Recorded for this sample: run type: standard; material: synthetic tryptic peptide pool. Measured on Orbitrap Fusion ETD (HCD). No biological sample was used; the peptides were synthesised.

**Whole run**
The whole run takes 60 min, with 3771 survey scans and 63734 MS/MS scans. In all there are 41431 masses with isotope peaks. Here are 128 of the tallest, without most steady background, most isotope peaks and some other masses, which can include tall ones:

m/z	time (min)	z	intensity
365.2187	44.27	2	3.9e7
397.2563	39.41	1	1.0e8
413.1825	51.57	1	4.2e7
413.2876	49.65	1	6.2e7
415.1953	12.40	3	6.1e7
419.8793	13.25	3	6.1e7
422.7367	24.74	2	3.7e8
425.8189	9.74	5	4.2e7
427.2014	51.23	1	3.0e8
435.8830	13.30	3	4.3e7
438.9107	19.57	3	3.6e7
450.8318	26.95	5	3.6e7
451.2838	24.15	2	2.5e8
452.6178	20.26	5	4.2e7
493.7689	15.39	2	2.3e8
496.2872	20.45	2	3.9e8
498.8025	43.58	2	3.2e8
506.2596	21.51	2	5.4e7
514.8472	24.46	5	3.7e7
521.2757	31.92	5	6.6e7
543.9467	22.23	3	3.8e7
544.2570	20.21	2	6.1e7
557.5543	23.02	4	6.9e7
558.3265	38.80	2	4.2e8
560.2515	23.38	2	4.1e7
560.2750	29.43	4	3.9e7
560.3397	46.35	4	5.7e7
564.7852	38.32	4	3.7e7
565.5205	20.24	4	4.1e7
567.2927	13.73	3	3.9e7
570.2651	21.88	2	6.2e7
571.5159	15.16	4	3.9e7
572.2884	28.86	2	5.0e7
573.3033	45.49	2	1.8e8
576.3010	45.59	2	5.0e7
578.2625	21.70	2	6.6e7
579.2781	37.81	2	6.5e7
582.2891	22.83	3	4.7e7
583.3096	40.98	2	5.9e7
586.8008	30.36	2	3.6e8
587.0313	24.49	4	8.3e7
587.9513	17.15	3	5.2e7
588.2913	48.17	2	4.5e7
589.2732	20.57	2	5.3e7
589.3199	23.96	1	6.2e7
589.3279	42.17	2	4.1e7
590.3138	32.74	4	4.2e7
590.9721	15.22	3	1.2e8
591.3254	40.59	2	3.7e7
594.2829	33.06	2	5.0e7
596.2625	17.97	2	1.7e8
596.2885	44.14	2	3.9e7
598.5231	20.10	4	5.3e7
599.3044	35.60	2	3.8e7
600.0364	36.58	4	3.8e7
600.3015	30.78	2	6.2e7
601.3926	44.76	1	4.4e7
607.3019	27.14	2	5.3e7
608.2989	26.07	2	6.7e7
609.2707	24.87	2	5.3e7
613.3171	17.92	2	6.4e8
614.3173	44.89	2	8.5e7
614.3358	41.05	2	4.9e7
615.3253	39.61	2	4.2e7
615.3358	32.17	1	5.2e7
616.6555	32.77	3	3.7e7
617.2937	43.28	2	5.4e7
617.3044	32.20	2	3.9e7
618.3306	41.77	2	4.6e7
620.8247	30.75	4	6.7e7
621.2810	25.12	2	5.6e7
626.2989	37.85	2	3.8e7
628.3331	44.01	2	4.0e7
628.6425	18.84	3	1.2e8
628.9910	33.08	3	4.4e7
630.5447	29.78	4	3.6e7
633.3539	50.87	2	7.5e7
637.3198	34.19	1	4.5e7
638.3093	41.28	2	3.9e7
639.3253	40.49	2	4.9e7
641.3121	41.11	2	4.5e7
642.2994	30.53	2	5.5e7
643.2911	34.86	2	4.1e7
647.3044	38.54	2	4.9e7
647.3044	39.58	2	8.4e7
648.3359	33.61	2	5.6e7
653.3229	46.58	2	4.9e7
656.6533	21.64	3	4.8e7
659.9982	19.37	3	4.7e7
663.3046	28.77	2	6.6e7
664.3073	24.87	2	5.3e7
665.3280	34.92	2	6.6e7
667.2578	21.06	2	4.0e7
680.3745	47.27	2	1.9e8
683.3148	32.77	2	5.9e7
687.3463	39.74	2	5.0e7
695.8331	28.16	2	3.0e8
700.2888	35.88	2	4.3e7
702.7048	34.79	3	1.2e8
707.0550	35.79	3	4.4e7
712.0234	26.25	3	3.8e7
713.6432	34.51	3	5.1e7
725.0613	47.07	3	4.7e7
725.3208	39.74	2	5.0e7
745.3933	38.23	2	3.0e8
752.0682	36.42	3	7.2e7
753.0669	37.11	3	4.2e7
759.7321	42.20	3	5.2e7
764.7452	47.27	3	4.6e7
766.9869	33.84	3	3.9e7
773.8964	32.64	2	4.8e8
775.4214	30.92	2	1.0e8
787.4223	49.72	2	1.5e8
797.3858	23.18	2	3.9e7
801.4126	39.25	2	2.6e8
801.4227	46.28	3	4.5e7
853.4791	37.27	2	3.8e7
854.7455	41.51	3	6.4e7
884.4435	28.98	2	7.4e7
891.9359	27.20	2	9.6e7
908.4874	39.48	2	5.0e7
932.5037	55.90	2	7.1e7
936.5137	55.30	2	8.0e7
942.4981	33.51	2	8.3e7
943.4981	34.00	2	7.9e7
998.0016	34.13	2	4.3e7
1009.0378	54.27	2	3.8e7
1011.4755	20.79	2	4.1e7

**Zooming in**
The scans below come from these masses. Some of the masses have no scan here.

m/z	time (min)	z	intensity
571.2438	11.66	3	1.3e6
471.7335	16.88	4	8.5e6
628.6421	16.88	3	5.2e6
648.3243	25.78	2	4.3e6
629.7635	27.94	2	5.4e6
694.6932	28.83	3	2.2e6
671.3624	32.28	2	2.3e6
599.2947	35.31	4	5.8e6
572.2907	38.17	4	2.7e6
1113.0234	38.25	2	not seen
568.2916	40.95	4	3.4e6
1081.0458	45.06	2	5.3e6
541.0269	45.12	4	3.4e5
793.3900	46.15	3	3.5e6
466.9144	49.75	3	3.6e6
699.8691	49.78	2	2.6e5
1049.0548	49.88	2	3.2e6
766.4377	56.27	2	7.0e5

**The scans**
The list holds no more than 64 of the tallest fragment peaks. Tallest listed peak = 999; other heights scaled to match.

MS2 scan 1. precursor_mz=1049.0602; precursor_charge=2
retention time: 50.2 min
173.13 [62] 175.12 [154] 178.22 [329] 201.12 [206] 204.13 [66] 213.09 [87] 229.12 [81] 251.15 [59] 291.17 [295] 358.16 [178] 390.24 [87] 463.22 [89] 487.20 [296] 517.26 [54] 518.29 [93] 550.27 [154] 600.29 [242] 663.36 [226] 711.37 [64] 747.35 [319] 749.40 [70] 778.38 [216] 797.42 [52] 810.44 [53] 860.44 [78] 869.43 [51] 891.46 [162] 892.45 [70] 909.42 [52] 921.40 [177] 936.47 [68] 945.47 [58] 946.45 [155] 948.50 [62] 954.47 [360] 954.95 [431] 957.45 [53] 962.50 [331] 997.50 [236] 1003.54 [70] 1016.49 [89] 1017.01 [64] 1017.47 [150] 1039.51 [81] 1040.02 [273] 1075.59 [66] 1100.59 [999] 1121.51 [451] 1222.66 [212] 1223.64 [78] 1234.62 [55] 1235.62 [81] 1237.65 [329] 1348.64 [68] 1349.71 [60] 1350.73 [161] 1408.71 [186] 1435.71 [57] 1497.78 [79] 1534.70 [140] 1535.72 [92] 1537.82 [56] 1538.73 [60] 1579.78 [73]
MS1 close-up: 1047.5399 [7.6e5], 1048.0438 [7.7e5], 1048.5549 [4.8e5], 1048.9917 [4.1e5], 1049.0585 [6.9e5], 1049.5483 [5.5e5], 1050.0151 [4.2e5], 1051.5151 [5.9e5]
Interpretation: DLEEIFLHPGESVIQVSGK - 90%
Ion assignments:
173.13 [62] [none] 175.12 [154] [none] 178.22 [329] [none] 201.12 [206] [a2] 204.13 [66] [y2] 213.09 [87] [none] 229.12 [81] [b2] 251.15 [59] [LH internal] 291.17 [295] [y3] 358.16 [178] [b3] 390.24 [87] [y4] 463.22 [89] [none] 487.20 [296] [b4] 517.26 [54] [none] 518.29 [93] [y5] 550.27 [154] [none] 600.29 [242] [b5] 663.36 [226] [none] 711.37 [64] [none] 747.35 [319] [b6] 749.40 [70] [y14++] 778.38 [216] [none] 797.42 [52] [none] 810.44 [53] [none] 860.44 [78] [b7] 869.43 [51] [none] 891.46 [162] [none] 892.45 [70] [none] 909.42 [52] [none] 921.40 [177] [none] 936.47 [68] [none] 945.47 [58] [none] 946.45 [155] [none] 948.50 [62] [none] 954.47 [360] [none] 954.95 [431] [none] 957.45 [53] [none] 962.50 [331] [none] 997.50 [236] [b8] 1003.54 [70] [y10] 1016.49 [89] [none] 1017.01 [64] [none] 1017.47 [150] [none] 1039.51 [81] [none] 1040.02 [273] [none] 1075.59 [66] [none] 1100.59 [999] [y11] 1121.51 [451] [none] 1222.66 [212] [none] 1223.64 [78] [none] 1234.62 [55] [none] 1235.62 [81] [none] 1237.65 [329] [y12] 1348.64 [68] [none] 1349.71 [60] [none] 1350.73 [161] [y13] 1408.71 [186] [none] 1435.71 [57] [none] 1497.78 [79] [y14] 1534.70 [140] [none] 1535.72 [92] [none] 1537.82 [56] [none] 1538.73 [60] [none] 1579.78 [73] [b14]

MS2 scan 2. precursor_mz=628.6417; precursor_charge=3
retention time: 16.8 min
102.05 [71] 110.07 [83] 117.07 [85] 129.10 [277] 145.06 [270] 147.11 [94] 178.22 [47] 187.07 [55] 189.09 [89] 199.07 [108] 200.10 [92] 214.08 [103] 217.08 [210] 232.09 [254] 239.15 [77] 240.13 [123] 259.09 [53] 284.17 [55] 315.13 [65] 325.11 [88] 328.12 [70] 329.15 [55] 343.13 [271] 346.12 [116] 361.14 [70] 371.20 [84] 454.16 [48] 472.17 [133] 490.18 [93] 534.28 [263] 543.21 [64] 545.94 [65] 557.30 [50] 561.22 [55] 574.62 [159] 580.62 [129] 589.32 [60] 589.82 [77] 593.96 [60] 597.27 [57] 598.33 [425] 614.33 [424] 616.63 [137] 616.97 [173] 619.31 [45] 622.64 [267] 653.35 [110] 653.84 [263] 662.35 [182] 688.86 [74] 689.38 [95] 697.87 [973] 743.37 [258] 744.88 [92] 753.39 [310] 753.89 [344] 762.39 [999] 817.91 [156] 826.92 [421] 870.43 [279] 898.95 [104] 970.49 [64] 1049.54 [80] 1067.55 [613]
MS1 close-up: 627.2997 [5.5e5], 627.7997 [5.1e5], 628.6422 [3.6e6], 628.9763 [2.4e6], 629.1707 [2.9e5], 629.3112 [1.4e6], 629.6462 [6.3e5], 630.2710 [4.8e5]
Interpretation: SGSEEAQKPNLEGSVSHK - 99%
Ion assignments:
102.05 [71] [immonium E] 110.07 [83] [immonium H] 117.07 [85] [a2] 129.10 [277] [y1-H2O] 145.06 [270] [b2] 147.11 [94] [y1] 178.22 [47] [none] 187.07 [55] [EG internal] 189.09 [89] [SE-CO internal] 199.07 [108] [SE-H2O internal] 200.10 [92] [AQ internal] 214.08 [103] [b3-H2O] 217.08 [210] [SE internal] 232.09 [254] [b3] 239.15 [77] [none] 240.13 [123] [none] 259.09 [53] [EE internal] 284.17 [55] [y2] 315.13 [65] [none] 325.11 [88] [none] 328.12 [70] [SEE-H2O internal] 329.15 [55] [EAQ internal] 343.13 [271] [b4-H2O] 346.12 [116] [SEE internal] 361.14 [70] [b4] 371.20 [84] [y3] 454.16 [48] [none] 472.17 [133] [b5-H2O] 490.18 [93] [b5] 534.28 [263] [y10++] 543.21 [64] [b6-H2O] 545.94 [65] [none] 557.30 [50] [y5] 561.22 [55] [b6] 574.62 [159] [none] 580.62 [129] [y16+++] 589.32 [60] [y11-H2O++] 589.82 [77] [y11-NH3++] 593.96 [60] [none] 597.27 [57] [none] 598.33 [425] [y11++] 614.33 [424] [y6] 616.63 [137] [none] 616.97 [173] [none] 619.31 [45] [none] 622.64 [267] [precursor-H2O+++] 653.35 [110] [y12-H2O++] 653.84 [263] [y12-NH3++] 662.35 [182] [y12++] 688.86 [74] [y13-H2O++] 689.38 [95] [none] 697.87 [973] [y13++] 743.37 [258] [y7] 744.88 [92] [none] 753.39 [310] [y14-H2O++] 753.89 [344] [y14-H2O++ iso1] 762.39 [999] [y14++] 817.91 [156] [y15-H2O++] 826.92 [421] [y15++] 870.43 [279] [y16++] 898.95 [104] [y17++] 970.49 [64] [y9] 1049.54 [80] [y10-H2O] 1067.55 [613] [y10]

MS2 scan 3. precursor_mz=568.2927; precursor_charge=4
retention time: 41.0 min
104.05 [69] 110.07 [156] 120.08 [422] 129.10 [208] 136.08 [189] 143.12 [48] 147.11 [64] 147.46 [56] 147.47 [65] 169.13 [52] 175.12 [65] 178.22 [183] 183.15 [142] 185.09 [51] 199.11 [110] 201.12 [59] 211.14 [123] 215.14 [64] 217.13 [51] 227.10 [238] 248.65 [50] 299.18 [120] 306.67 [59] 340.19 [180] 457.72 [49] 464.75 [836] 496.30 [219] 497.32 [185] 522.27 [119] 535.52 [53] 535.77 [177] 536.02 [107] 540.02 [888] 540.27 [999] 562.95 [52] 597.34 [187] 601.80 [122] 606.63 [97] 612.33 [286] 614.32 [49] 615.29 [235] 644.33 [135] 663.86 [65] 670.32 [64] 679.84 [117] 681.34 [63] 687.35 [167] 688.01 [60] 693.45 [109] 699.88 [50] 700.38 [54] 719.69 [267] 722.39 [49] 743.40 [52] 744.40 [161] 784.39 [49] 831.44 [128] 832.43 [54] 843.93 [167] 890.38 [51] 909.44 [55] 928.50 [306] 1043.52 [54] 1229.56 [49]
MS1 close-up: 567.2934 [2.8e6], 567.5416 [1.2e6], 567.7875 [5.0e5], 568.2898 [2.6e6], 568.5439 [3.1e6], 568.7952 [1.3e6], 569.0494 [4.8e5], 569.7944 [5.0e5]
Interpretation: LPELMAEKDSLDPSFTHALR - 99%
Ion assignments:
104.05 [69] [immonium M] 110.07 [156] [immonium H] 120.08 [422] [immonium F] 129.10 [208] [none] 136.08 [189] [none] 143.12 [48] [none] 147.11 [64] [none] 147.46 [56] [none] 147.47 [65] [none] 169.13 [52] [none] 175.12 [65] [y1] 178.22 [183] [none] 183.15 [142] [a2] 185.09 [51] [PS internal] 199.11 [110] [PE-CO internal] 201.12 [59] [SL internal] 211.14 [123] [b2] 215.14 [64] [none] 217.13 [51] [none] 227.10 [238] [PE internal] 248.65 [50] [y4++] 299.18 [120] [y5++] 306.67 [59] [none] 340.19 [180] [b3] 457.72 [49] [none] 464.75 [836] [y8++] 496.30 [219] [y4] 497.32 [185] [none] 522.27 [119] [y9++] 535.52 [53] [none] 535.77 [177] [none] 536.02 [107] [none] 540.02 [888] [y19++++] 540.27 [999] [y19++++ iso1] 562.95 [52] [y15+++] 597.34 [187] [y5] 601.80 [122] [none] 606.63 [97] [y16+++] 612.33 [286] [none] 614.32 [49] [b11++] 615.29 [235] [none] 644.33 [135] [y17+++] 663.86 [65] [none] 670.32 [64] [none] 679.84 [117] [y12++] 681.34 [63] [none] 687.35 [167] [none] 688.01 [60] [none] 693.45 [109] [none] 699.88 [50] [none] 700.38 [54] [none] 719.69 [267] [y19+++] 722.39 [49] [none] 743.40 [52] [none] 744.40 [161] [none] 784.39 [49] [b7] 831.44 [128] [y7] 832.43 [54] [none] 843.93 [167] [y15++] 890.38 [51] [none] 909.44 [55] [y16++] 928.50 [306] [y8] 1043.52 [54] [y9] 1229.56 [49] [none]

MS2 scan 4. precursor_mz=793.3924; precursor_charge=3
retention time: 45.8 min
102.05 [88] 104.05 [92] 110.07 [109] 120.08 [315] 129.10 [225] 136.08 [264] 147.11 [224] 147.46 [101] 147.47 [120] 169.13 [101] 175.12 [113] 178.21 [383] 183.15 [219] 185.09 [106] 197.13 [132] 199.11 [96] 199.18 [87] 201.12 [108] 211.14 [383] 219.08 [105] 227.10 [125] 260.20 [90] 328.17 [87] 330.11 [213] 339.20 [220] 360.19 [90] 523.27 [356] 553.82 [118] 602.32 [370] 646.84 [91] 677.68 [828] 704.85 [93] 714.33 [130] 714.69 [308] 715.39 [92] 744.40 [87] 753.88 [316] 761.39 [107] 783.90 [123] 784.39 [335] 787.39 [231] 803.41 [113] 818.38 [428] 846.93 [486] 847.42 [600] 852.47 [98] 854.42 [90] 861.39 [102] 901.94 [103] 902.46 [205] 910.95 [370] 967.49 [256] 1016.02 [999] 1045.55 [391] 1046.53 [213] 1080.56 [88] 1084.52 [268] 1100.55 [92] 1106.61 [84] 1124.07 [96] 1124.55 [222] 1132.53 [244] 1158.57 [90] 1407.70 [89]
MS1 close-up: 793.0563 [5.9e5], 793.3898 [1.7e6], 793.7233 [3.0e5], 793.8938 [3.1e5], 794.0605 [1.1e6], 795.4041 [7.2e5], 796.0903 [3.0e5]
Interpretation: MSEPLQSVVDHMATHLGVSPSR - 99%
Ion assignments:
102.05 [88] [immonium E] 104.05 [92] [immonium M] 110.07 [109] [immonium H] 120.08 [315] [none] 129.10 [225] [none] 136.08 [264] [none] 147.11 [224] [none] 147.46 [101] [none] 147.47 [120] [none] 169.13 [101] [none] 175.12 [113] [y1] 178.21 [383] [none] 183.15 [219] [none] 185.09 [106] [none] 197.13 [132] [none] 199.11 [96] [none] 199.18 [87] [none] 201.12 [108] [none] 211.14 [383] [none] 219.08 [105] [b2] 227.10 [125] [none] 260.20 [90] [none] 328.17 [87] [none] 330.11 [213] [b3-H2O] 339.20 [220] [PLQ internal] 360.19 [90] [none] 523.27 [356] [none] 553.82 [118] [none] 602.32 [370] [y6] 646.84 [91] [y12++] 677.68 [828] [y19+++] 704.85 [93] [none] 714.33 [130] [none] 714.69 [308] [none] 715.39 [92] [y7] 744.40 [87] [none] 753.88 [316] [y14++] 761.39 [107] [none] 783.90 [123] [none] 784.39 [335] [none] 787.39 [231] [precursor-H2O+++] 803.41 [113] [y15++] 818.38 [428] [none] 846.93 [486] [y16++] 847.42 [600] [y16++ iso1] 852.47 [98] [y8] 854.42 [90] [b8-H2O] 861.39 [102] [none] 901.94 [103] [y17-H2O++] 902.46 [205] [y17-NH3++] 910.95 [370] [y17++] 967.49 [256] [y18++] 1016.02 [999] [y19++] 1045.55 [391] [none] 1046.53 [213] [none] 1080.56 [88] [y20++] 1084.52 [268] [none] 1100.55 [92] [none] 1106.61 [84] [none] 1124.07 [96] [y21++] 1124.55 [222] [y21++ iso1] 1132.53 [244] [none] 1158.57 [90] [none] 1407.70 [89] [y13]

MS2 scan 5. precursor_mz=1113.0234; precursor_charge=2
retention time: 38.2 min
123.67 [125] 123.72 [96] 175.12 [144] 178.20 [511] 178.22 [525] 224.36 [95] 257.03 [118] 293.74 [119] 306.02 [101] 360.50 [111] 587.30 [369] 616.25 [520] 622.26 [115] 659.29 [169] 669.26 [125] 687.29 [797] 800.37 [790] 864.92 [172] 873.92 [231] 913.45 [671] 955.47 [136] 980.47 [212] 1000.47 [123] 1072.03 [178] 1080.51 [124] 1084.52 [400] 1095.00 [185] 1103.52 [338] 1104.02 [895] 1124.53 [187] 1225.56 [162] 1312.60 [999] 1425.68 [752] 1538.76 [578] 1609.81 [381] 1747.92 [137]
Interpretation: GGNSYHALLSTTSSTGGWC[+57.0215]IR - 99%
Ion assignments:
123.67 [125] [none] 123.72 [96] [none] 175.12 [144] [y1] 178.20 [511] [none] 178.22 [525] [none] 224.36 [95] [none] 257.03 [118] [none] 293.74 [119] [none] 306.02 [101] [none] 360.50 [111] [none] 587.30 [369] [none] 616.25 [520] [b6] 622.26 [115] [none] 659.29 [169] [a7] 669.26 [125] [b7-H2O] 687.29 [797] [b7] 800.37 [790] [b8] 864.92 [172] [y16-H2O++] 873.92 [231] [y16++] 913.45 [671] [b9] 955.47 [136] [y17++] 980.47 [212] [none] 1000.47 [123] [b10] 1072.03 [178] [none] 1080.51 [124] [none] 1084.52 [400] [y20++] 1095.00 [185] [none] 1103.52 [338] [none] 1104.02 [895] [precursor-H2O++] 1124.53 [187] [y10] 1225.56 [162] [y11] 1312.60 [999] [y12] 1425.68 [752] [y13] 1538.76 [578] [y14] 1609.81 [381] [y15] 1747.92 [137] [none]

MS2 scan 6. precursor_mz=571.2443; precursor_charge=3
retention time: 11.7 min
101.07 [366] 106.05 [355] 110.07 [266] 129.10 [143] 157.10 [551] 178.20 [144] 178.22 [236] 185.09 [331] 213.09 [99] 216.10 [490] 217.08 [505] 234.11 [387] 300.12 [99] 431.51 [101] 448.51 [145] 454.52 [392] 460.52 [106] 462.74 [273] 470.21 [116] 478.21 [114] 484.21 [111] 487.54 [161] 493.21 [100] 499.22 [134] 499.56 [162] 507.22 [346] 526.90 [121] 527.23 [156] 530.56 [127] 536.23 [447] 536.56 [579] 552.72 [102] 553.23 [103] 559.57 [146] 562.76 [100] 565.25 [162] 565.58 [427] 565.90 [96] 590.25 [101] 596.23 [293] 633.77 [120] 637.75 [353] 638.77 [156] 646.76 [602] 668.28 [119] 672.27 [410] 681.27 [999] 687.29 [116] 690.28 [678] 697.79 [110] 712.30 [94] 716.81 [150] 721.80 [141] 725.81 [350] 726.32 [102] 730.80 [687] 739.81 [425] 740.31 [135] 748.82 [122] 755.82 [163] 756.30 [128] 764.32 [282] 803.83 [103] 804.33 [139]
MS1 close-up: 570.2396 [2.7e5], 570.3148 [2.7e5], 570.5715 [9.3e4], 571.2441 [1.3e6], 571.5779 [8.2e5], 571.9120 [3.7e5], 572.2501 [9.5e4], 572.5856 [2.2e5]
Interpretation: SPDQSEHTDGHTSVQS - 99%
Ion assignments:
101.07 [366] [immonium Q] 106.05 [355] [y1] 110.07 [266] [immonium H] 129.10 [143] [none] 157.10 [551] [a2] 178.20 [144] [none] 178.22 [236] [none] 185.09 [331] [b2] 213.09 [99] [PD internal] 216.10 [490] [y2-H2O] 217.08 [505] [y2-NH3] 234.11 [387] [y2] 300.12 [99] [b3] 431.51 [101] [none] 448.51 [145] [none] 454.52 [392] [none] 460.52 [106] [none] 462.74 [273] [none] 470.21 [116] [none] 478.21 [114] [none] 484.21 [111] [none] 487.54 [161] [none] 493.21 [100] [none] 499.22 [134] [none] 499.56 [162] [none] 507.22 [346] [none] 526.90 [121] [none] 527.23 [156] [none] 530.56 [127] [none] 536.23 [447] [none] 536.56 [579] [none] 552.72 [102] [none] 553.23 [103] [none] 559.57 [146] [none] 562.76 [100] [none] 565.25 [162] [precursor-H2O+++] 565.58 [427] [precursor-NH3+++] 565.90 [96] [none] 590.25 [101] [y11-H2O++] 596.23 [293] [b11++] 633.77 [120] [y12-H2O++] 637.75 [353] [b12-H2O++] 638.77 [156] [none] 646.76 [602] [b12++] 668.28 [119] [none] 672.27 [410] [none] 681.27 [999] [b13-H2O++] 687.29 [116] [none] 690.28 [678] [b13++] 697.79 [110] [y13-H2O++] 712.30 [94] [none] 716.81 [150] [none] 721.80 [141] [none] 725.81 [350] [none] 726.32 [102] [none] 730.80 [687] [b14-H2O++] 739.81 [425] [b14++] 740.31 [135] [b14++ iso1] 748.82 [122] [none] 755.82 [163] [y14-NH3++] 756.30 [128] [none] 764.32 [282] [y14++] 803.83 [103] [b15++] 804.33 [139] [y15-NH3++]

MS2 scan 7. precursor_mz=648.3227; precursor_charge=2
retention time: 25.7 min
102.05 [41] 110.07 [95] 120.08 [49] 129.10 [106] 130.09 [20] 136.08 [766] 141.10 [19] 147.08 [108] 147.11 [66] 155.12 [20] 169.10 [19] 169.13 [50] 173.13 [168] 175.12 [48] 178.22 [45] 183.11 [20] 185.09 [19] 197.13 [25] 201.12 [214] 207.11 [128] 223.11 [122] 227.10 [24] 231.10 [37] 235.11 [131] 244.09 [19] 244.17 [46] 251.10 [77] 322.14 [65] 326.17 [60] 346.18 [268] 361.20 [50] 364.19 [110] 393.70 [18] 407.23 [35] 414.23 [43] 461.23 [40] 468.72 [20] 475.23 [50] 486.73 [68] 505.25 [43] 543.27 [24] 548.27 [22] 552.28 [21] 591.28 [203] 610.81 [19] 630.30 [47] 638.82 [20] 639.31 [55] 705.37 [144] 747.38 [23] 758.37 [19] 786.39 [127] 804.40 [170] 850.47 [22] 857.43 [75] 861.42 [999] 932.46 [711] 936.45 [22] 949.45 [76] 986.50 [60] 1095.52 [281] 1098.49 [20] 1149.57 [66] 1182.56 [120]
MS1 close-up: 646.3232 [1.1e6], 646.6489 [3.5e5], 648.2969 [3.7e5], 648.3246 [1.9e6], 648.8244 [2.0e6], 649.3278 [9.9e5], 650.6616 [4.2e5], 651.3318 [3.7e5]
Interpretation: LSYAGGRPPSYAG - 99%
Ion assignments:
102.05 [41] [none] 110.07 [95] [none] 120.08 [49] [none] 129.10 [106] [none] 130.09 [20] [none] 136.08 [766] [immonium Y] 141.10 [19] [none] 147.08 [108] [y2] 147.11 [66] [none] 155.12 [20] [none] 169.10 [19] [none] 169.13 [50] [none] 173.13 [168] [a2] 175.12 [48] [none] 178.22 [45] [none] 183.11 [20] [b2-H2O] 185.09 [19] [PS internal] 197.13 [25] [none] 201.12 [214] [b2] 207.11 [128] [YA-CO internal] 223.11 [122] [SY-CO internal] 227.10 [24] [none] 231.10 [37] [none] 235.11 [131] [YA internal] 244.09 [19] [none] 244.17 [46] [none] 251.10 [77] [SY internal] 322.14 [65] [SYA internal] 326.17 [60] [none] 346.18 [268] [b3-H2O] 361.20 [50] [none] 364.19 [110] [b3] 393.70 [18] [y8-H2O++] 407.23 [35] [none] 414.23 [43] [none] 461.23 [40] [none] 468.72 [20] [none] 475.23 [50] [none] 486.73 [68] [none] 505.25 [43] [none] 543.27 [24] [none] 548.27 [22] [y11++] 552.28 [21] [none] 591.28 [203] [y6] 610.81 [19] [b12++] 630.30 [47] [none] 638.82 [20] [none] 639.31 [55] [none] 705.37 [144] [b7] 747.38 [23] [y7] 758.37 [19] [none] 786.39 [127] [y8-H2O] 804.40 [170] [y8] 850.47 [22] [none] 857.43 [75] [none] 861.42 [999] [y9] 932.46 [711] [y10] 936.45 [22] [none] 949.45 [76] [none] 986.50 [60] [b10] 1095.52 [281] [y11] 1098.49 [20] [none] 1149.57 [66] [b11] 1182.56 [120] [y12]

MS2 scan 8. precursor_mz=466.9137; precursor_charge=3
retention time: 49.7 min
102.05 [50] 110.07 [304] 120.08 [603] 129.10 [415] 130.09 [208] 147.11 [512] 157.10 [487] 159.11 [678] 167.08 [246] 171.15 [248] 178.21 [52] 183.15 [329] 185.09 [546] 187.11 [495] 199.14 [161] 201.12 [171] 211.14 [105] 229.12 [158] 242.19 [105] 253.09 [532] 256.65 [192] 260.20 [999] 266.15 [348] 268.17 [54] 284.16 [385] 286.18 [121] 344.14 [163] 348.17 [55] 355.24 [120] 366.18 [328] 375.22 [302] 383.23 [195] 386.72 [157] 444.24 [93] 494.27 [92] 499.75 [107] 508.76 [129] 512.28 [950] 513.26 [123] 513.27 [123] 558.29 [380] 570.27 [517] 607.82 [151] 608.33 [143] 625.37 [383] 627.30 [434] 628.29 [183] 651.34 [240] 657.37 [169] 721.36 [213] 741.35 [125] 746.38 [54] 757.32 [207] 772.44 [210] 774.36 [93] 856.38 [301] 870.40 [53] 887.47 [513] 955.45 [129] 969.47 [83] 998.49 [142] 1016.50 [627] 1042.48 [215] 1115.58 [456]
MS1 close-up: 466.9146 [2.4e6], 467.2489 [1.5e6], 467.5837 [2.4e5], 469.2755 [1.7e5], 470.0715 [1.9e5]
Interpretation: ISDIDETIHDIK - 85%; else another sequence or form - 15%
Ion assignments:
102.05 [50] [immonium E] 110.07 [304] [immonium H] 120.08 [603] [none] 129.10 [415] [y1-H2O] 130.09 [208] [y1-NH3] 147.11 [512] [y1] 157.10 [487] [none] 159.11 [678] [none] 167.08 [246] [none] 171.15 [248] [none] 178.21 [52] [none] 183.15 [329] [none] 185.09 [546] [none] 187.11 [495] [none] 199.14 [161] [none] 201.12 [171] [b2] 211.14 [105] [none] 229.12 [158] [none] 242.19 [105] [y2-H2O] 253.09 [532] [none] 256.65 [192] [y4++] 260.20 [999] [y2] 266.15 [348] [none] 268.17 [54] [none] 284.16 [385] [none] 286.18 [121] [none] 344.14 [163] [DID internal] 348.17 [55] [none] 355.24 [120] [none] 366.18 [328] [IHD internal] 375.22 [302] [y3] 383.23 [195] [none] 386.72 [157] [none] 444.24 [93] [none] 494.27 [92] [y4-H2O] 499.75 [107] [none] 508.76 [129] [none] 512.28 [950] [y4] 513.26 [123] [none] 513.27 [123] [none] 558.29 [380] [none] 570.27 [517] [b10++] 607.82 [151] [none] 608.33 [143] [none] 625.37 [383] [y5] 627.30 [434] [none] 628.29 [183] [none] 651.34 [240] [none] 657.37 [169] [none] 721.36 [213] [none] 741.35 [125] [none] 746.38 [54] [none] 757.32 [207] [none] 772.44 [210] [none] 774.36 [93] [none] 856.38 [301] [none] 870.40 [53] [none] 887.47 [513] [none] 955.45 [129] [none] 969.47 [83] [none] 998.49 [142] [none] 1016.50 [627] [none] 1042.48 [215] [none] 1115.58 [456] [none]

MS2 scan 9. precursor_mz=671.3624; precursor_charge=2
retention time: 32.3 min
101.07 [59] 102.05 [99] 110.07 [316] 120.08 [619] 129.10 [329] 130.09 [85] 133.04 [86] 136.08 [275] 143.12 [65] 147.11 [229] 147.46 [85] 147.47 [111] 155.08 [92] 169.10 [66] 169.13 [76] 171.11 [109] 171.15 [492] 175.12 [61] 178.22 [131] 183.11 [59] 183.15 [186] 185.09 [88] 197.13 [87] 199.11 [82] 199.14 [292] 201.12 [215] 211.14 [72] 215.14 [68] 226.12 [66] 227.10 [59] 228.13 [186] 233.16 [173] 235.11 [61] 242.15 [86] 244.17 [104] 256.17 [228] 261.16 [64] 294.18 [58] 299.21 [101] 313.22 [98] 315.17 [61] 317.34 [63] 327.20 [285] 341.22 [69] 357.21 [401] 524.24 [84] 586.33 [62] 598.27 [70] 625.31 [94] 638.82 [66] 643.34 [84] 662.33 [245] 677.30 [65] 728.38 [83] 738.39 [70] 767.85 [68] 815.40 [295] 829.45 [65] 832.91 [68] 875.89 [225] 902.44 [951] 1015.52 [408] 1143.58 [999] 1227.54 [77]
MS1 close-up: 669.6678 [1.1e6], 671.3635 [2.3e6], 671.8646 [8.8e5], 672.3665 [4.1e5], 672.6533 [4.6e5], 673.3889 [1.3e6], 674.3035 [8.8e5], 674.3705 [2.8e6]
Interpretation: VVGAISSYYVQR - 99%
Ion assignments:
101.07 [59] [immonium Q] 102.05 [99] [none] 110.07 [316] [none] 120.08 [619] [none] 129.10 [329] [none] 130.09 [85] [none] 133.04 [86] [none] 136.08 [275] [immonium Y] 143.12 [65] [none] 147.11 [229] [none] 147.46 [85] [none] 147.47 [111] [none] 155.08 [92] [none] 169.10 [66] [none] 169.13 [76] [none] 171.11 [109] [none] 171.15 [492] [a2] 175.12 [61] [y1] 178.22 [131] [none] 183.11 [59] [IS-H2O internal] 183.15 [186] [none] 185.09 [88] [none] 197.13 [87] [none] 199.11 [82] [none] 199.14 [292] [b2] 201.12 [215] [IS internal] 211.14 [72] [none] 215.14 [68] [none] 226.12 [66] [none] 227.10 [59] [none] 228.13 [186] [VQ internal] 233.16 [173] [none] 235.11 [61] [none] 242.15 [86] [GAI internal] 244.17 [104] [none] 256.17 [228] [b3] 261.16 [64] [none] 294.18 [58] [none] 299.21 [101] [a4] 313.22 [98] [none] 315.17 [61] [none] 317.34 [63] [none] 327.20 [285] [b4] 341.22 [69] [VGAI internal] 357.21 [401] [none] 524.24 [84] [none] 586.33 [62] [none] 598.27 [70] [none] 625.31 [94] [none] 638.82 [66] [none] 643.34 [84] [none] 662.33 [245] [none] 677.30 [65] [none] 728.38 [83] [y5] 738.39 [70] [none] 767.85 [68] [none] 815.40 [295] [y6] 829.45 [65] [none] 832.91 [68] [none] 875.89 [225] [none] 902.44 [951] [y7] 1015.52 [408] [y8] 1143.58 [999] [y10] 1227.54 [77] [none]

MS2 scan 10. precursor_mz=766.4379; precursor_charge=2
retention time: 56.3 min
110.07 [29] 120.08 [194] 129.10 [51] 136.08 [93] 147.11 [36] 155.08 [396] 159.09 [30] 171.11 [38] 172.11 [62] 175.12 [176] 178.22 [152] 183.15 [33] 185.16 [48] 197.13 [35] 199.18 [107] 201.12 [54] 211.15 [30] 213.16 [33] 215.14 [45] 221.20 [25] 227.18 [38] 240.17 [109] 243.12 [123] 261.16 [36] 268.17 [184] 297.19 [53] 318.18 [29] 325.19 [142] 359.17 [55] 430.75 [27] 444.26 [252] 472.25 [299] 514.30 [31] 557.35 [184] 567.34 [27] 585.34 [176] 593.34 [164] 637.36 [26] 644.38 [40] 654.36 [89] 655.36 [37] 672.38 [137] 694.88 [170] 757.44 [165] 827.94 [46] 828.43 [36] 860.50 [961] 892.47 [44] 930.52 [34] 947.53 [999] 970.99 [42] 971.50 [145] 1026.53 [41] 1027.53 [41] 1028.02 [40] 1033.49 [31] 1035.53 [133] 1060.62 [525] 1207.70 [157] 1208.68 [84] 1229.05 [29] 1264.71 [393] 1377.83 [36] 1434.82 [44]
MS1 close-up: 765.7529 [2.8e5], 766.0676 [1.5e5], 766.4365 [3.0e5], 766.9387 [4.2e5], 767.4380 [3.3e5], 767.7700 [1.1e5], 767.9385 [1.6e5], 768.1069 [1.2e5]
Interpretation: PGIGFLSPAVGTLFR - 99%
Ion assignments:
110.07 [29] [none] 120.08 [194] [immonium F] 129.10 [51] [none] 136.08 [93] [none] 147.11 [36] [none] 155.08 [396] [b2] 159.09 [30] [none] 171.11 [38] [GI internal] 172.11 [62] [none] 175.12 [176] [y1] 178.22 [152] [none] 183.15 [33] [none] 185.16 [48] [none] 197.13 [35] [TL-H2O internal] 199.18 [107] [none] 201.12 [54] [LS internal] 211.15 [30] [none] 213.16 [33] [none] 215.14 [45] [TL internal] 221.20 [25] [none] 227.18 [38] [none] 240.17 [109] [a3] 243.12 [123] [none] 261.16 [36] [FL internal] 268.17 [184] [b3] 297.19 [53] [a4] 318.18 [29] [IGF internal] 325.19 [142] [b4] 359.17 [55] [none] 430.75 [27] [y8++] 444.26 [252] [a5] 472.25 [299] [b5] 514.30 [31] [none] 557.35 [184] [a6] 567.34 [27] [b6-H2O] 585.34 [176] [b6] 593.34 [164] [y5] 637.36 [26] [none] 644.38 [40] [a7] 654.36 [89] [b7-H2O] 655.36 [37] [b7-H2O iso1] 672.38 [137] [b7] 694.88 [170] [none] 757.44 [165] [precursor-H2O++] 827.94 [46] [none] 828.43 [36] [none] 860.50 [961] [y8] 892.47 [44] [none] 930.52 [34] [y9-NH3] 947.53 [999] [y9] 970.99 [42] [none] 971.50 [145] [none] 1026.53 [41] [none] 1027.53 [41] [none] 1028.02 [40] [none] 1033.49 [31] [none] 1035.53 [133] [none] 1060.62 [525] [y10] 1207.70 [157] [y11] 1208.68 [84] [y11 iso1] 1229.05 [29] [none] 1264.71 [393] [y12] 1377.83 [36] [none] 1434.82 [44] [y14]

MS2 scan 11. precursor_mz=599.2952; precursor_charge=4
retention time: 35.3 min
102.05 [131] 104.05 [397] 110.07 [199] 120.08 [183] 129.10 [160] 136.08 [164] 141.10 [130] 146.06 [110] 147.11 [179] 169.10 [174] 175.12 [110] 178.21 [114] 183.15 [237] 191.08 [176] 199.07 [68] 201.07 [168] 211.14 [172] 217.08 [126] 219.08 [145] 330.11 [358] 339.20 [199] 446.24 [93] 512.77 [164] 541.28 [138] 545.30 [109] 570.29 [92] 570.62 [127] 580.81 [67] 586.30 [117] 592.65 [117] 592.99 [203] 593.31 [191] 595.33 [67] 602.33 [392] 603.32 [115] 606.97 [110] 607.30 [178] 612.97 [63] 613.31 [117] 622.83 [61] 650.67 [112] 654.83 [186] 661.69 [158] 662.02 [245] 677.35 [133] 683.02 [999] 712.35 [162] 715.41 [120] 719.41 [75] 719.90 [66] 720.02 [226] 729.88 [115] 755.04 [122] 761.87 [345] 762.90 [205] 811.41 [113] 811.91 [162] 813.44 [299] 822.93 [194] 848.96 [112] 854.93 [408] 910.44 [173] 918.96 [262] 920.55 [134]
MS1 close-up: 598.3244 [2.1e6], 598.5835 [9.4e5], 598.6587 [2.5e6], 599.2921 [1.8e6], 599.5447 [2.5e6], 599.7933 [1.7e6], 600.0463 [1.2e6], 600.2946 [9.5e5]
Relative to scan 4, this peptide measures about 16.00 Da heavier. Recurring here: scan 4's b2, y1, y6 and y7. Shifted by that mass, divided by the ion's charge: that scan's y12++ to 654.83, y14++ to 761.87, y15++ to 811.41, y16++ to 854.93, y17++ to 918.96.
Interpretation: MSEPLQSVVDHM[+15.9949]ATHLGVSPSR - 99%
Ion assignments:
102.05 [131] [immonium E] 104.05 [397] [immonium M] 110.07 [199] [immonium H] 120.08 [183] [none] 129.10 [160] [none] 136.08 [164] [none] 141.10 [130] [none] 146.06 [110] [none] 147.11 [179] [none] 169.10 [174] [none] 175.12 [110] [y1] 178.21 [114] [none] 183.15 [237] [PL-CO internal] 191.08 [176] [a2] 199.07 [68] [SE-H2O internal] 201.07 [168] [b2-H2O] 211.14 [172] [PL internal] 217.08 [126] [SE internal] 219.08 [145] [b2] 330.11 [358] [b3-H2O] 339.20 [199] [PLQ internal] 446.24 [93] [y4] 512.77 [164] [none] 541.28 [138] [y15+++] 545.30 [109] [y5] 570.29 [92] [y16+++] 570.62 [127] [y16+++ iso1] 580.81 [67] [none] 586.30 [117] [y11++] 592.65 [117] [none] 592.99 [203] [none] 593.31 [191] [none] 595.33 [67] [none] 602.33 [392] [y6] 603.32 [115] [y6 iso1] 606.97 [110] [none] 607.30 [178] [none] 612.97 [63] [y17+++] 613.31 [117] [y17+++ iso1] 622.83 [61] [y12-CH4SO++] 650.67 [112] [y18+++] 654.83 [186] [y12++] 661.69 [158] [none] 662.02 [245] [none] 677.35 [133] [none] 683.02 [999] [y19+++] 712.35 [162] [y13++] 715.41 [120] [y7] 719.41 [75] [none] 719.90 [66] [none] 720.02 [226] [none] 729.88 [115] [y14-CH4SO++] 755.04 [122] [y21+++] 761.87 [345] [y14++] 762.90 [205] [none] 811.41 [113] [y15++] 811.91 [162] [y15++ iso1] 813.44 [299] [none] 822.93 [194] [y16-CH4SO++] 848.96 [112] [none] 854.93 [408] [y16++] 910.44 [173] [y17-NH3++] 918.96 [262] [y17++] 920.55 [134] [none]

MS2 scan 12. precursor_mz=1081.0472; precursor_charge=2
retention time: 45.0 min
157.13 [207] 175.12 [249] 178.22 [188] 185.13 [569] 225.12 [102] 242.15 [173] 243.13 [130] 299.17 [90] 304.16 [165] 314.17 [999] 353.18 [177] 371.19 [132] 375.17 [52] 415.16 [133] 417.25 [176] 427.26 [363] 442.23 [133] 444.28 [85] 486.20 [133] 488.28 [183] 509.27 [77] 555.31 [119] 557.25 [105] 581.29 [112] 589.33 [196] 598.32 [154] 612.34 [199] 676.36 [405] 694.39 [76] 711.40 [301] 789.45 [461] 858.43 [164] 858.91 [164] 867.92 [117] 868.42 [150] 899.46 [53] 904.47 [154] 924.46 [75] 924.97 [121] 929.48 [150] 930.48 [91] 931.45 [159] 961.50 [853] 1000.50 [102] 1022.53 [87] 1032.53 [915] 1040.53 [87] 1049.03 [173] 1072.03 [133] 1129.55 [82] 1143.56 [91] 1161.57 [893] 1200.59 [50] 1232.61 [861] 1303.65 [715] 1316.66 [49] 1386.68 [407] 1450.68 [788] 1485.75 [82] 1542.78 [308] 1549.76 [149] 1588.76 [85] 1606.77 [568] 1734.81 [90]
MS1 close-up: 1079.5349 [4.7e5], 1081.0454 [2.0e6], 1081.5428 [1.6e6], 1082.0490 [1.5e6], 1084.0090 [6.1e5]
Interpretation: ALELQGVM[+15.9949]AAEAGDLSTALER - 99%
Ion assignments:
157.13 [207] [a2] 175.12 [249] [y1] 178.22 [188] [none] 185.13 [569] [b2] 225.12 [102] [LE-H2O internal] 242.15 [173] [LQ internal] 243.13 [130] [LE internal] 299.17 [90] [LQG internal] 304.16 [165] [y2] 314.17 [999] [b3] 353.18 [177] [ELQ-H2O internal] 371.19 [132] [ELQ internal] 375.17 [52] [GVM[+15.9949]A internal] 415.16 [133] [none] 417.25 [176] [y3] 427.26 [363] [b4] 442.23 [133] [none] 444.28 [85] [none] 486.20 [133] [none] 488.28 [183] [y4] 509.27 [77] [none] 555.31 [119] [b5] 557.25 [105] [none] 581.29 [112] [y11++] 589.33 [196] [y5] 598.32 [154] [none] 612.34 [199] [b6] 676.36 [405] [y6] 694.39 [76] [none] 711.40 [301] [b7] 789.45 [461] [y7] 858.43 [164] [b8] 858.91 [164] [y17-H2O++] 867.92 [117] [y17++] 868.42 [150] [y17++ iso1] 899.46 [53] [none] 904.47 [154] [y8] 924.46 [75] [y18++] 924.97 [121] [y18++ iso1] 929.48 [150] [b9] 930.48 [91] [b9 iso1] 931.45 [159] [none] 961.50 [853] [y9] 1000.50 [102] [none] 1022.53 [87] [none] 1032.53 [915] [y10] 1040.53 [87] [none] 1049.03 [173] [precursor-CH4SO++] 1072.03 [133] [precursor-H2O++] 1129.55 [82] [b11] 1143.56 [91] [y11-H2O] 1161.57 [893] [y11] 1200.59 [50] [b12] 1232.61 [861] [y12] 1303.65 [715] [y13] 1316.66 [49] [none] 1386.68 [407] [y14-CH4SO] 1450.68 [788] [y14] 1485.75 [82] [y15-CH4SO] 1542.78 [308] [y16-CH4SO] 1549.76 [149] [y15] 1588.76 [85] [y16-H2O] 1606.77 [568] [y16] 1734.81 [90] [none]

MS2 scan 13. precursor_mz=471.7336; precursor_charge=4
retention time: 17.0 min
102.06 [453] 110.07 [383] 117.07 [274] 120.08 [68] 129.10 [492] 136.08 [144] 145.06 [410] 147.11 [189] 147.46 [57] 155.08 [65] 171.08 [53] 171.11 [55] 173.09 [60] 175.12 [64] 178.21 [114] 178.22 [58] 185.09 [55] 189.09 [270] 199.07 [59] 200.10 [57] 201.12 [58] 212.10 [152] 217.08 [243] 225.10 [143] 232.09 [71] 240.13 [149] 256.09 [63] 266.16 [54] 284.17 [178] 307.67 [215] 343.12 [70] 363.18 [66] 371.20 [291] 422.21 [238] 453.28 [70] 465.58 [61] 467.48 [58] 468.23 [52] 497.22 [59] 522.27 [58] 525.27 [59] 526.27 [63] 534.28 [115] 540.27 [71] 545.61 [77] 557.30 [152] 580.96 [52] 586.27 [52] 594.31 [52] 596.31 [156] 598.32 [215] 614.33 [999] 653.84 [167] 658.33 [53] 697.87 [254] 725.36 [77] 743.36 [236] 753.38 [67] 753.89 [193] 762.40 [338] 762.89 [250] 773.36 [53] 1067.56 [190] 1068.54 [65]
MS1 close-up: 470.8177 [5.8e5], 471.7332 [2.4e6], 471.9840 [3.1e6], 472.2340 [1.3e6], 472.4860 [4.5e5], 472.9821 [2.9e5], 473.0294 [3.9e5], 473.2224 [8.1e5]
Same neutral mass as scan 2, at another charge and at about the same time. The peaks in common include that scan's y5, y6, y7, y10, y10++, y11++, y13++ and y14++.
Interpretation: SGSEEAQKPNLEGSVSHK - 99%
Ion assignments:
102.06 [453] [immonium E] 110.07 [383] [immonium H] 117.07 [274] [a2] 120.08 [68] [none] 129.10 [492] [y1-H2O] 136.08 [144] [none] 145.06 [410] [b2] 147.11 [189] [y1] 147.46 [57] [none] 155.08 [65] [none] 171.08 [53] [none] 171.11 [55] [none] 173.09 [60] [none] 175.12 [64] [none] 178.21 [114] [none] 178.22 [58] [none] 185.09 [55] [none] 189.09 [270] [SE-CO internal] 199.07 [59] [SE-H2O internal] 200.10 [57] [AQ internal] 201.12 [58] [none] 212.10 [152] [PN internal] 217.08 [243] [SE internal] 225.10 [143] [SH internal] 232.09 [71] [b3] 240.13 [149] [none] 256.09 [63] [none] 266.16 [54] [y2-H2O] 284.17 [178] [y2] 307.67 [215] [y6++] 343.12 [70] [b4-H2O] 363.18 [66] [y7-H2O++] 371.20 [291] [y3] 422.21 [238] [none] 453.28 [70] [KPNL internal] 465.58 [61] [y13+++] 467.48 [58] [precursor-NH3++++] 468.23 [52] [none] 497.22 [59] [none] 522.27 [58] [none] 525.27 [59] [y10-H2O++] 526.27 [63] [none] 534.28 [115] [y10++] 540.27 [71] [y5-NH3] 545.61 [77] [none] 557.30 [152] [y5] 580.96 [52] [none] 586.27 [52] [none] 594.31 [52] [none] 596.31 [156] [y6-H2O] 598.32 [215] [y11++] 614.33 [999] [y6] 653.84 [167] [y12-NH3++] 658.33 [53] [none] 697.87 [254] [y13++] 725.36 [77] [y7-H2O] 743.36 [236] [y7] 753.38 [67] [y14-H2O++] 753.89 [193] [y14-NH3++] 762.40 [338] [y14++] 762.89 [250] [y14++ iso1] 773.36 [53] [none] 1067.56 [190] [y10] 1068.54 [65] [y10 iso1]

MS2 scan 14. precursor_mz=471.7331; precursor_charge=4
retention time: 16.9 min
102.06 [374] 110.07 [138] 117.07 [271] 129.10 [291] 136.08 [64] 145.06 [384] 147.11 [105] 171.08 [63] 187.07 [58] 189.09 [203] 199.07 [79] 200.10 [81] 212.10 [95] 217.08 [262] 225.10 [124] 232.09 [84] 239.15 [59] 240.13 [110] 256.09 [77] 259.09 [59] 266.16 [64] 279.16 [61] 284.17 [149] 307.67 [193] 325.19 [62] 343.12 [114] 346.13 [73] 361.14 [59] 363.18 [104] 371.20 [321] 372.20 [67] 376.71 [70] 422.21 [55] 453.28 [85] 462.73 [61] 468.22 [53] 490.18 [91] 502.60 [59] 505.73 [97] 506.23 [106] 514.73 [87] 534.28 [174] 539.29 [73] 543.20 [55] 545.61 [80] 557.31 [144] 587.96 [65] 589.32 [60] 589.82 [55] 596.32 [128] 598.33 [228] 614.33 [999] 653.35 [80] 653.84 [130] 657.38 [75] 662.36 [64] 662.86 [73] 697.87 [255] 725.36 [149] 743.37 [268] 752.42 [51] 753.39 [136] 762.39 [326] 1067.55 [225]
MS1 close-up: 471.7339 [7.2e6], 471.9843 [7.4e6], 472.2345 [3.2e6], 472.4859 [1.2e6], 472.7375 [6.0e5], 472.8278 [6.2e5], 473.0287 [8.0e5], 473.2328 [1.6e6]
Same neutral mass as scan 2, at another charge and at about the same time. The peaks in common include that scan's y6, y7, y10, y10++, y11++, y12++, y13++ and y14++.
Interpretation: SGSEEAQKPNLEGSVSHK - 99%
Ion assignments:
102.06 [374] [immonium E] 110.07 [138] [immonium H] 117.07 [271] [a2] 129.10 [291] [y1-H2O] 136.08 [64] [none] 145.06 [384] [b2] 147.11 [105] [y1] 171.08 [63] [none] 187.07 [58] [EG internal] 189.09 [203] [SE-CO internal] 199.07 [79] [SE-H2O internal] 200.10 [81] [AQ internal] 212.10 [95] [PN internal] 217.08 [262] [SE internal] 225.10 [124] [SH internal] 232.09 [84] [b3] 239.15 [59] [none] 240.13 [110] [none] 256.09 [77] [none] 259.09 [59] [EE internal] 266.16 [64] [y2-H2O] 279.16 [61] [y5++] 284.17 [149] [y2] 307.67 [193] [y6++] 325.19 [62] [PNL internal] 343.12 [114] [b4-H2O] 346.13 [73] [SEE internal] 361.14 [59] [b4] 363.18 [104] [y7-H2O++] 371.20 [321] [y3] 372.20 [67] [none] 376.71 [70] [none] 422.21 [55] [none] 453.28 [85] [KPNL internal] 462.73 [61] [none] 468.22 [53] [none] 490.18 [91] [b5] 502.60 [59] [none] 505.73 [97] [b10-H2O++] 506.23 [106] [b10-NH3++] 514.73 [87] [b10++] 534.28 [174] [y10++] 539.29 [73] [y5-H2O] 543.20 [55] [b6-H2O] 545.61 [80] [none] 557.31 [144] [y5] 587.96 [65] [none] 589.32 [60] [y11-H2O++] 589.82 [55] [y11-NH3++] 596.32 [128] [y6-H2O] 598.33 [228] [y11++] 614.33 [999] [y6] 653.35 [80] [y12-H2O++] 653.84 [130] [y12-NH3++] 657.38 [75] [none] 662.36 [64] [y12++] 662.86 [73] [y12++ iso1] 697.87 [255] [y13++] 725.36 [149] [y7-H2O] 743.37 [268] [y7] 752.42 [51] [none] 753.39 [136] [y14-H2O++] 762.39 [326] [y14++] 1067.55 [225] [y10]

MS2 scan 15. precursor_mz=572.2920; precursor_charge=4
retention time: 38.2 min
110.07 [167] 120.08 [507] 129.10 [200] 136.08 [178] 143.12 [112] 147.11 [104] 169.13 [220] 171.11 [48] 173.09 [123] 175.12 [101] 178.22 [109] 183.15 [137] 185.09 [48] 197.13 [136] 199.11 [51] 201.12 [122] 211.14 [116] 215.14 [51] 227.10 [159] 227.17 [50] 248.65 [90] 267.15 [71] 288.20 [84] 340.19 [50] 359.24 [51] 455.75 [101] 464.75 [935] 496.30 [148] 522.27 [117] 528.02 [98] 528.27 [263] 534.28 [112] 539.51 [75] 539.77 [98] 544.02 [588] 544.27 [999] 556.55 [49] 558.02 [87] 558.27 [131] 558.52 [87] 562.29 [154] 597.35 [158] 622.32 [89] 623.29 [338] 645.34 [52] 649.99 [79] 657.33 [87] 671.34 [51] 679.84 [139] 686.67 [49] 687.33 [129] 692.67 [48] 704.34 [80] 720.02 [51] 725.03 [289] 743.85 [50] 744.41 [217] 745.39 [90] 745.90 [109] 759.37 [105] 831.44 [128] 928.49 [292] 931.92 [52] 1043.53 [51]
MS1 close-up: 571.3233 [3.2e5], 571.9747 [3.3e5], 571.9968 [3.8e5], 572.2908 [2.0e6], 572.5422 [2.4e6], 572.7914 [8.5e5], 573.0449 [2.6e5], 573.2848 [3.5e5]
Compared with scan 3, the neutral mass is about 16.00 Da heavier. Recurring here: that scan's b2, b3, y1, y4, y4++, y5 and y7. Shifted by that mass, divided by the ion's charge: that scan's b11++ to 622.32, y19+++ to 725.03, y19++++ to 544.02.
Interpretation: LPELM[+15.9949]AEKDSLDPSFTHALR - 99%
Ion assignments:
110.07 [167] [immonium H] 120.08 [507] [immonium F] 129.10 [200] [none] 136.08 [178] [none] 143.12 [112] [none] 147.11 [104] [none] 169.13 [220] [none] 171.11 [48] [none] 173.09 [123] [none] 175.12 [101] [y1] 178.22 [109] [none] 183.15 [137] [a2] 185.09 [48] [PS internal] 197.13 [136] [none] 199.11 [51] [PE-CO internal] 201.12 [122] [SL internal] 211.14 [116] [b2] 215.14 [51] [none] 227.10 [159] [PE internal] 227.17 [50] [none] 248.65 [90] [y4++] 267.15 [71] [none] 288.20 [84] [y2] 340.19 [50] [b3] 359.24 [51] [y3] 455.75 [101] [b8-H2O++] 464.75 [935] [b8++] 496.30 [148] [y4] 522.27 [117] [b9++] 528.02 [98] [none] 528.27 [263] [none] 534.28 [112] [none] 539.51 [75] [none] 539.77 [98] [none] 544.02 [588] [y19++++] 544.27 [999] [y19++++ iso1] 556.55 [49] [none] 558.02 [87] [none] 558.27 [131] [none] 558.52 [87] [none] 562.29 [154] [none] 597.35 [158] [y5] 622.32 [89] [b11++] 623.29 [338] [none] 645.34 [52] [none] 649.99 [79] [none] 657.33 [87] [none] 671.34 [51] [b6] 679.84 [139] [b12++] 686.67 [49] [none] 687.33 [129] [none] 692.67 [48] [y18+++] 704.34 [80] [none] 720.02 [51] [none] 725.03 [289] [y19+++] 743.85 [50] [none] 744.41 [217] [y6] 745.39 [90] [none] 745.90 [109] [none] 759.37 [105] [none] 831.44 [128] [y7] 928.49 [292] [b8] 931.92 [52] [none] 1043.53 [51] [b9]

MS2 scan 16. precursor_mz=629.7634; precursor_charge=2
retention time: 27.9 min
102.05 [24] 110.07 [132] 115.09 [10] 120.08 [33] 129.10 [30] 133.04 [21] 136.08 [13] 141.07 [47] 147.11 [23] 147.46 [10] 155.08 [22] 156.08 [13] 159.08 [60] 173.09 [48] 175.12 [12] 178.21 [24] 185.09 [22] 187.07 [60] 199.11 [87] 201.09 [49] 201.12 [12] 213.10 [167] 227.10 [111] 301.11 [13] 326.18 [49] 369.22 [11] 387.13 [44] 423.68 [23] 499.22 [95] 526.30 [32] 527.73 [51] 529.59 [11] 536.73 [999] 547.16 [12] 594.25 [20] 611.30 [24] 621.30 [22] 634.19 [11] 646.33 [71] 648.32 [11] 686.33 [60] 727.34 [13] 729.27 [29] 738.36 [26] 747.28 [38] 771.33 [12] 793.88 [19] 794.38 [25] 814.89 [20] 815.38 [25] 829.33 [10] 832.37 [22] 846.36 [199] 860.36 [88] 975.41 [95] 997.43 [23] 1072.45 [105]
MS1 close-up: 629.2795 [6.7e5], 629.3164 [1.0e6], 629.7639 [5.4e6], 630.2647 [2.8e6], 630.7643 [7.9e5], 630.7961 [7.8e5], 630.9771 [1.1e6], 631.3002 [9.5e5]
Interpretation: ADPEC[+57.0215]C[+57.0215]SILHG - 99%
Ion assignments:
102.05 [24] [immonium E] 110.07 [132] [immonium H] 115.09 [10] [none] 120.08 [33] [none] 129.10 [30] [none] 133.04 [21] [immonium C(cam)] 136.08 [13] [none] 141.07 [47] [none] 147.11 [23] [none] 147.46 [10] [none] 155.08 [22] [none] 156.08 [13] [none] 159.08 [60] [a2] 173.09 [48] [none] 175.12 [12] [none] 178.21 [24] [none] 185.09 [22] [none] 187.07 [60] [b2] 199.11 [87] [PE-CO internal] 201.09 [49] [none] 201.12 [12] [SI internal] 213.10 [167] [y2] 227.10 [111] [PE internal] 301.11 [13] [none] 326.18 [49] [y3] 369.22 [11] [none] 387.13 [44] [PEC[+57.0215] internal] 423.68 [23] [y7++] 499.22 [95] [none] 526.30 [32] [y5] 527.73 [51] [y9-H2O++] 529.59 [11] [none] 536.73 [999] [y9++] 547.16 [12] [PEC[+57.0215]C[+57.0215] internal] 594.25 [20] [y10++] 611.30 [24] [none] 621.30 [22] [none] 634.19 [11] [PEC[+57.0215]C[+57.0215]S internal] 646.33 [71] [none] 648.32 [11] [none] 686.33 [60] [y6] 727.34 [13] [none] 729.27 [29] [none] 738.36 [26] [none] 747.28 [38] [PEC[+57.0215]C[+57.0215]SI internal] 771.33 [12] [none] 793.88 [19] [none] 794.38 [25] [none] 814.89 [20] [none] 815.38 [25] [none] 829.33 [10] [none] 832.37 [22] [none] 846.36 [199] [y7] 860.36 [88] [none] 975.41 [95] [y8] 997.43 [23] [none] 1072.45 [105] [y9]

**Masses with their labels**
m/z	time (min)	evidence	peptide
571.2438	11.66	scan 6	SPDQSEHTDGHTSVQS
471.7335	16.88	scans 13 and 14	SGSEEAQKPNLEGSVSHK
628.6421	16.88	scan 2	SGSEEAQKPNLEGSVSHK
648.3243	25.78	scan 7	LSYAGGRPPSYAG
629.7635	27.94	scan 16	ADPEC[+57.0215]C[+57.0215]SILHG
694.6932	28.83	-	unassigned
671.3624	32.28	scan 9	VVGAISSYYVQR
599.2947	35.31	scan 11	MSEPLQSVVDHM[+15.9949]ATHLGVSPSR
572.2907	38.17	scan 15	LPELM[+15.9949]AEKDSLDPSFTHALR
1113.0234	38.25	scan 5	GGNSYHALLSTTSSTGGWC[+57.0215]IR
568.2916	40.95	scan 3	LPELMAEKDSLDPSFTHALR
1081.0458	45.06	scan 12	ALELQGVM[+15.9949]AAEAGDLSTALER
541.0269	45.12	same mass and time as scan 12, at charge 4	ALELQGVM[+15.9949]AAEAGDLSTALER
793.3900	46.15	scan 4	MSEPLQSVVDHMATHLGVSPSR
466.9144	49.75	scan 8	ISDIDETIHDIK
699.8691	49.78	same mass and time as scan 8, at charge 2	ISDIDETIHDIK
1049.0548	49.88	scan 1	DLEEIFLHPGESVIQVSGK
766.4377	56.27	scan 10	PGIGFLSPAVGTLFR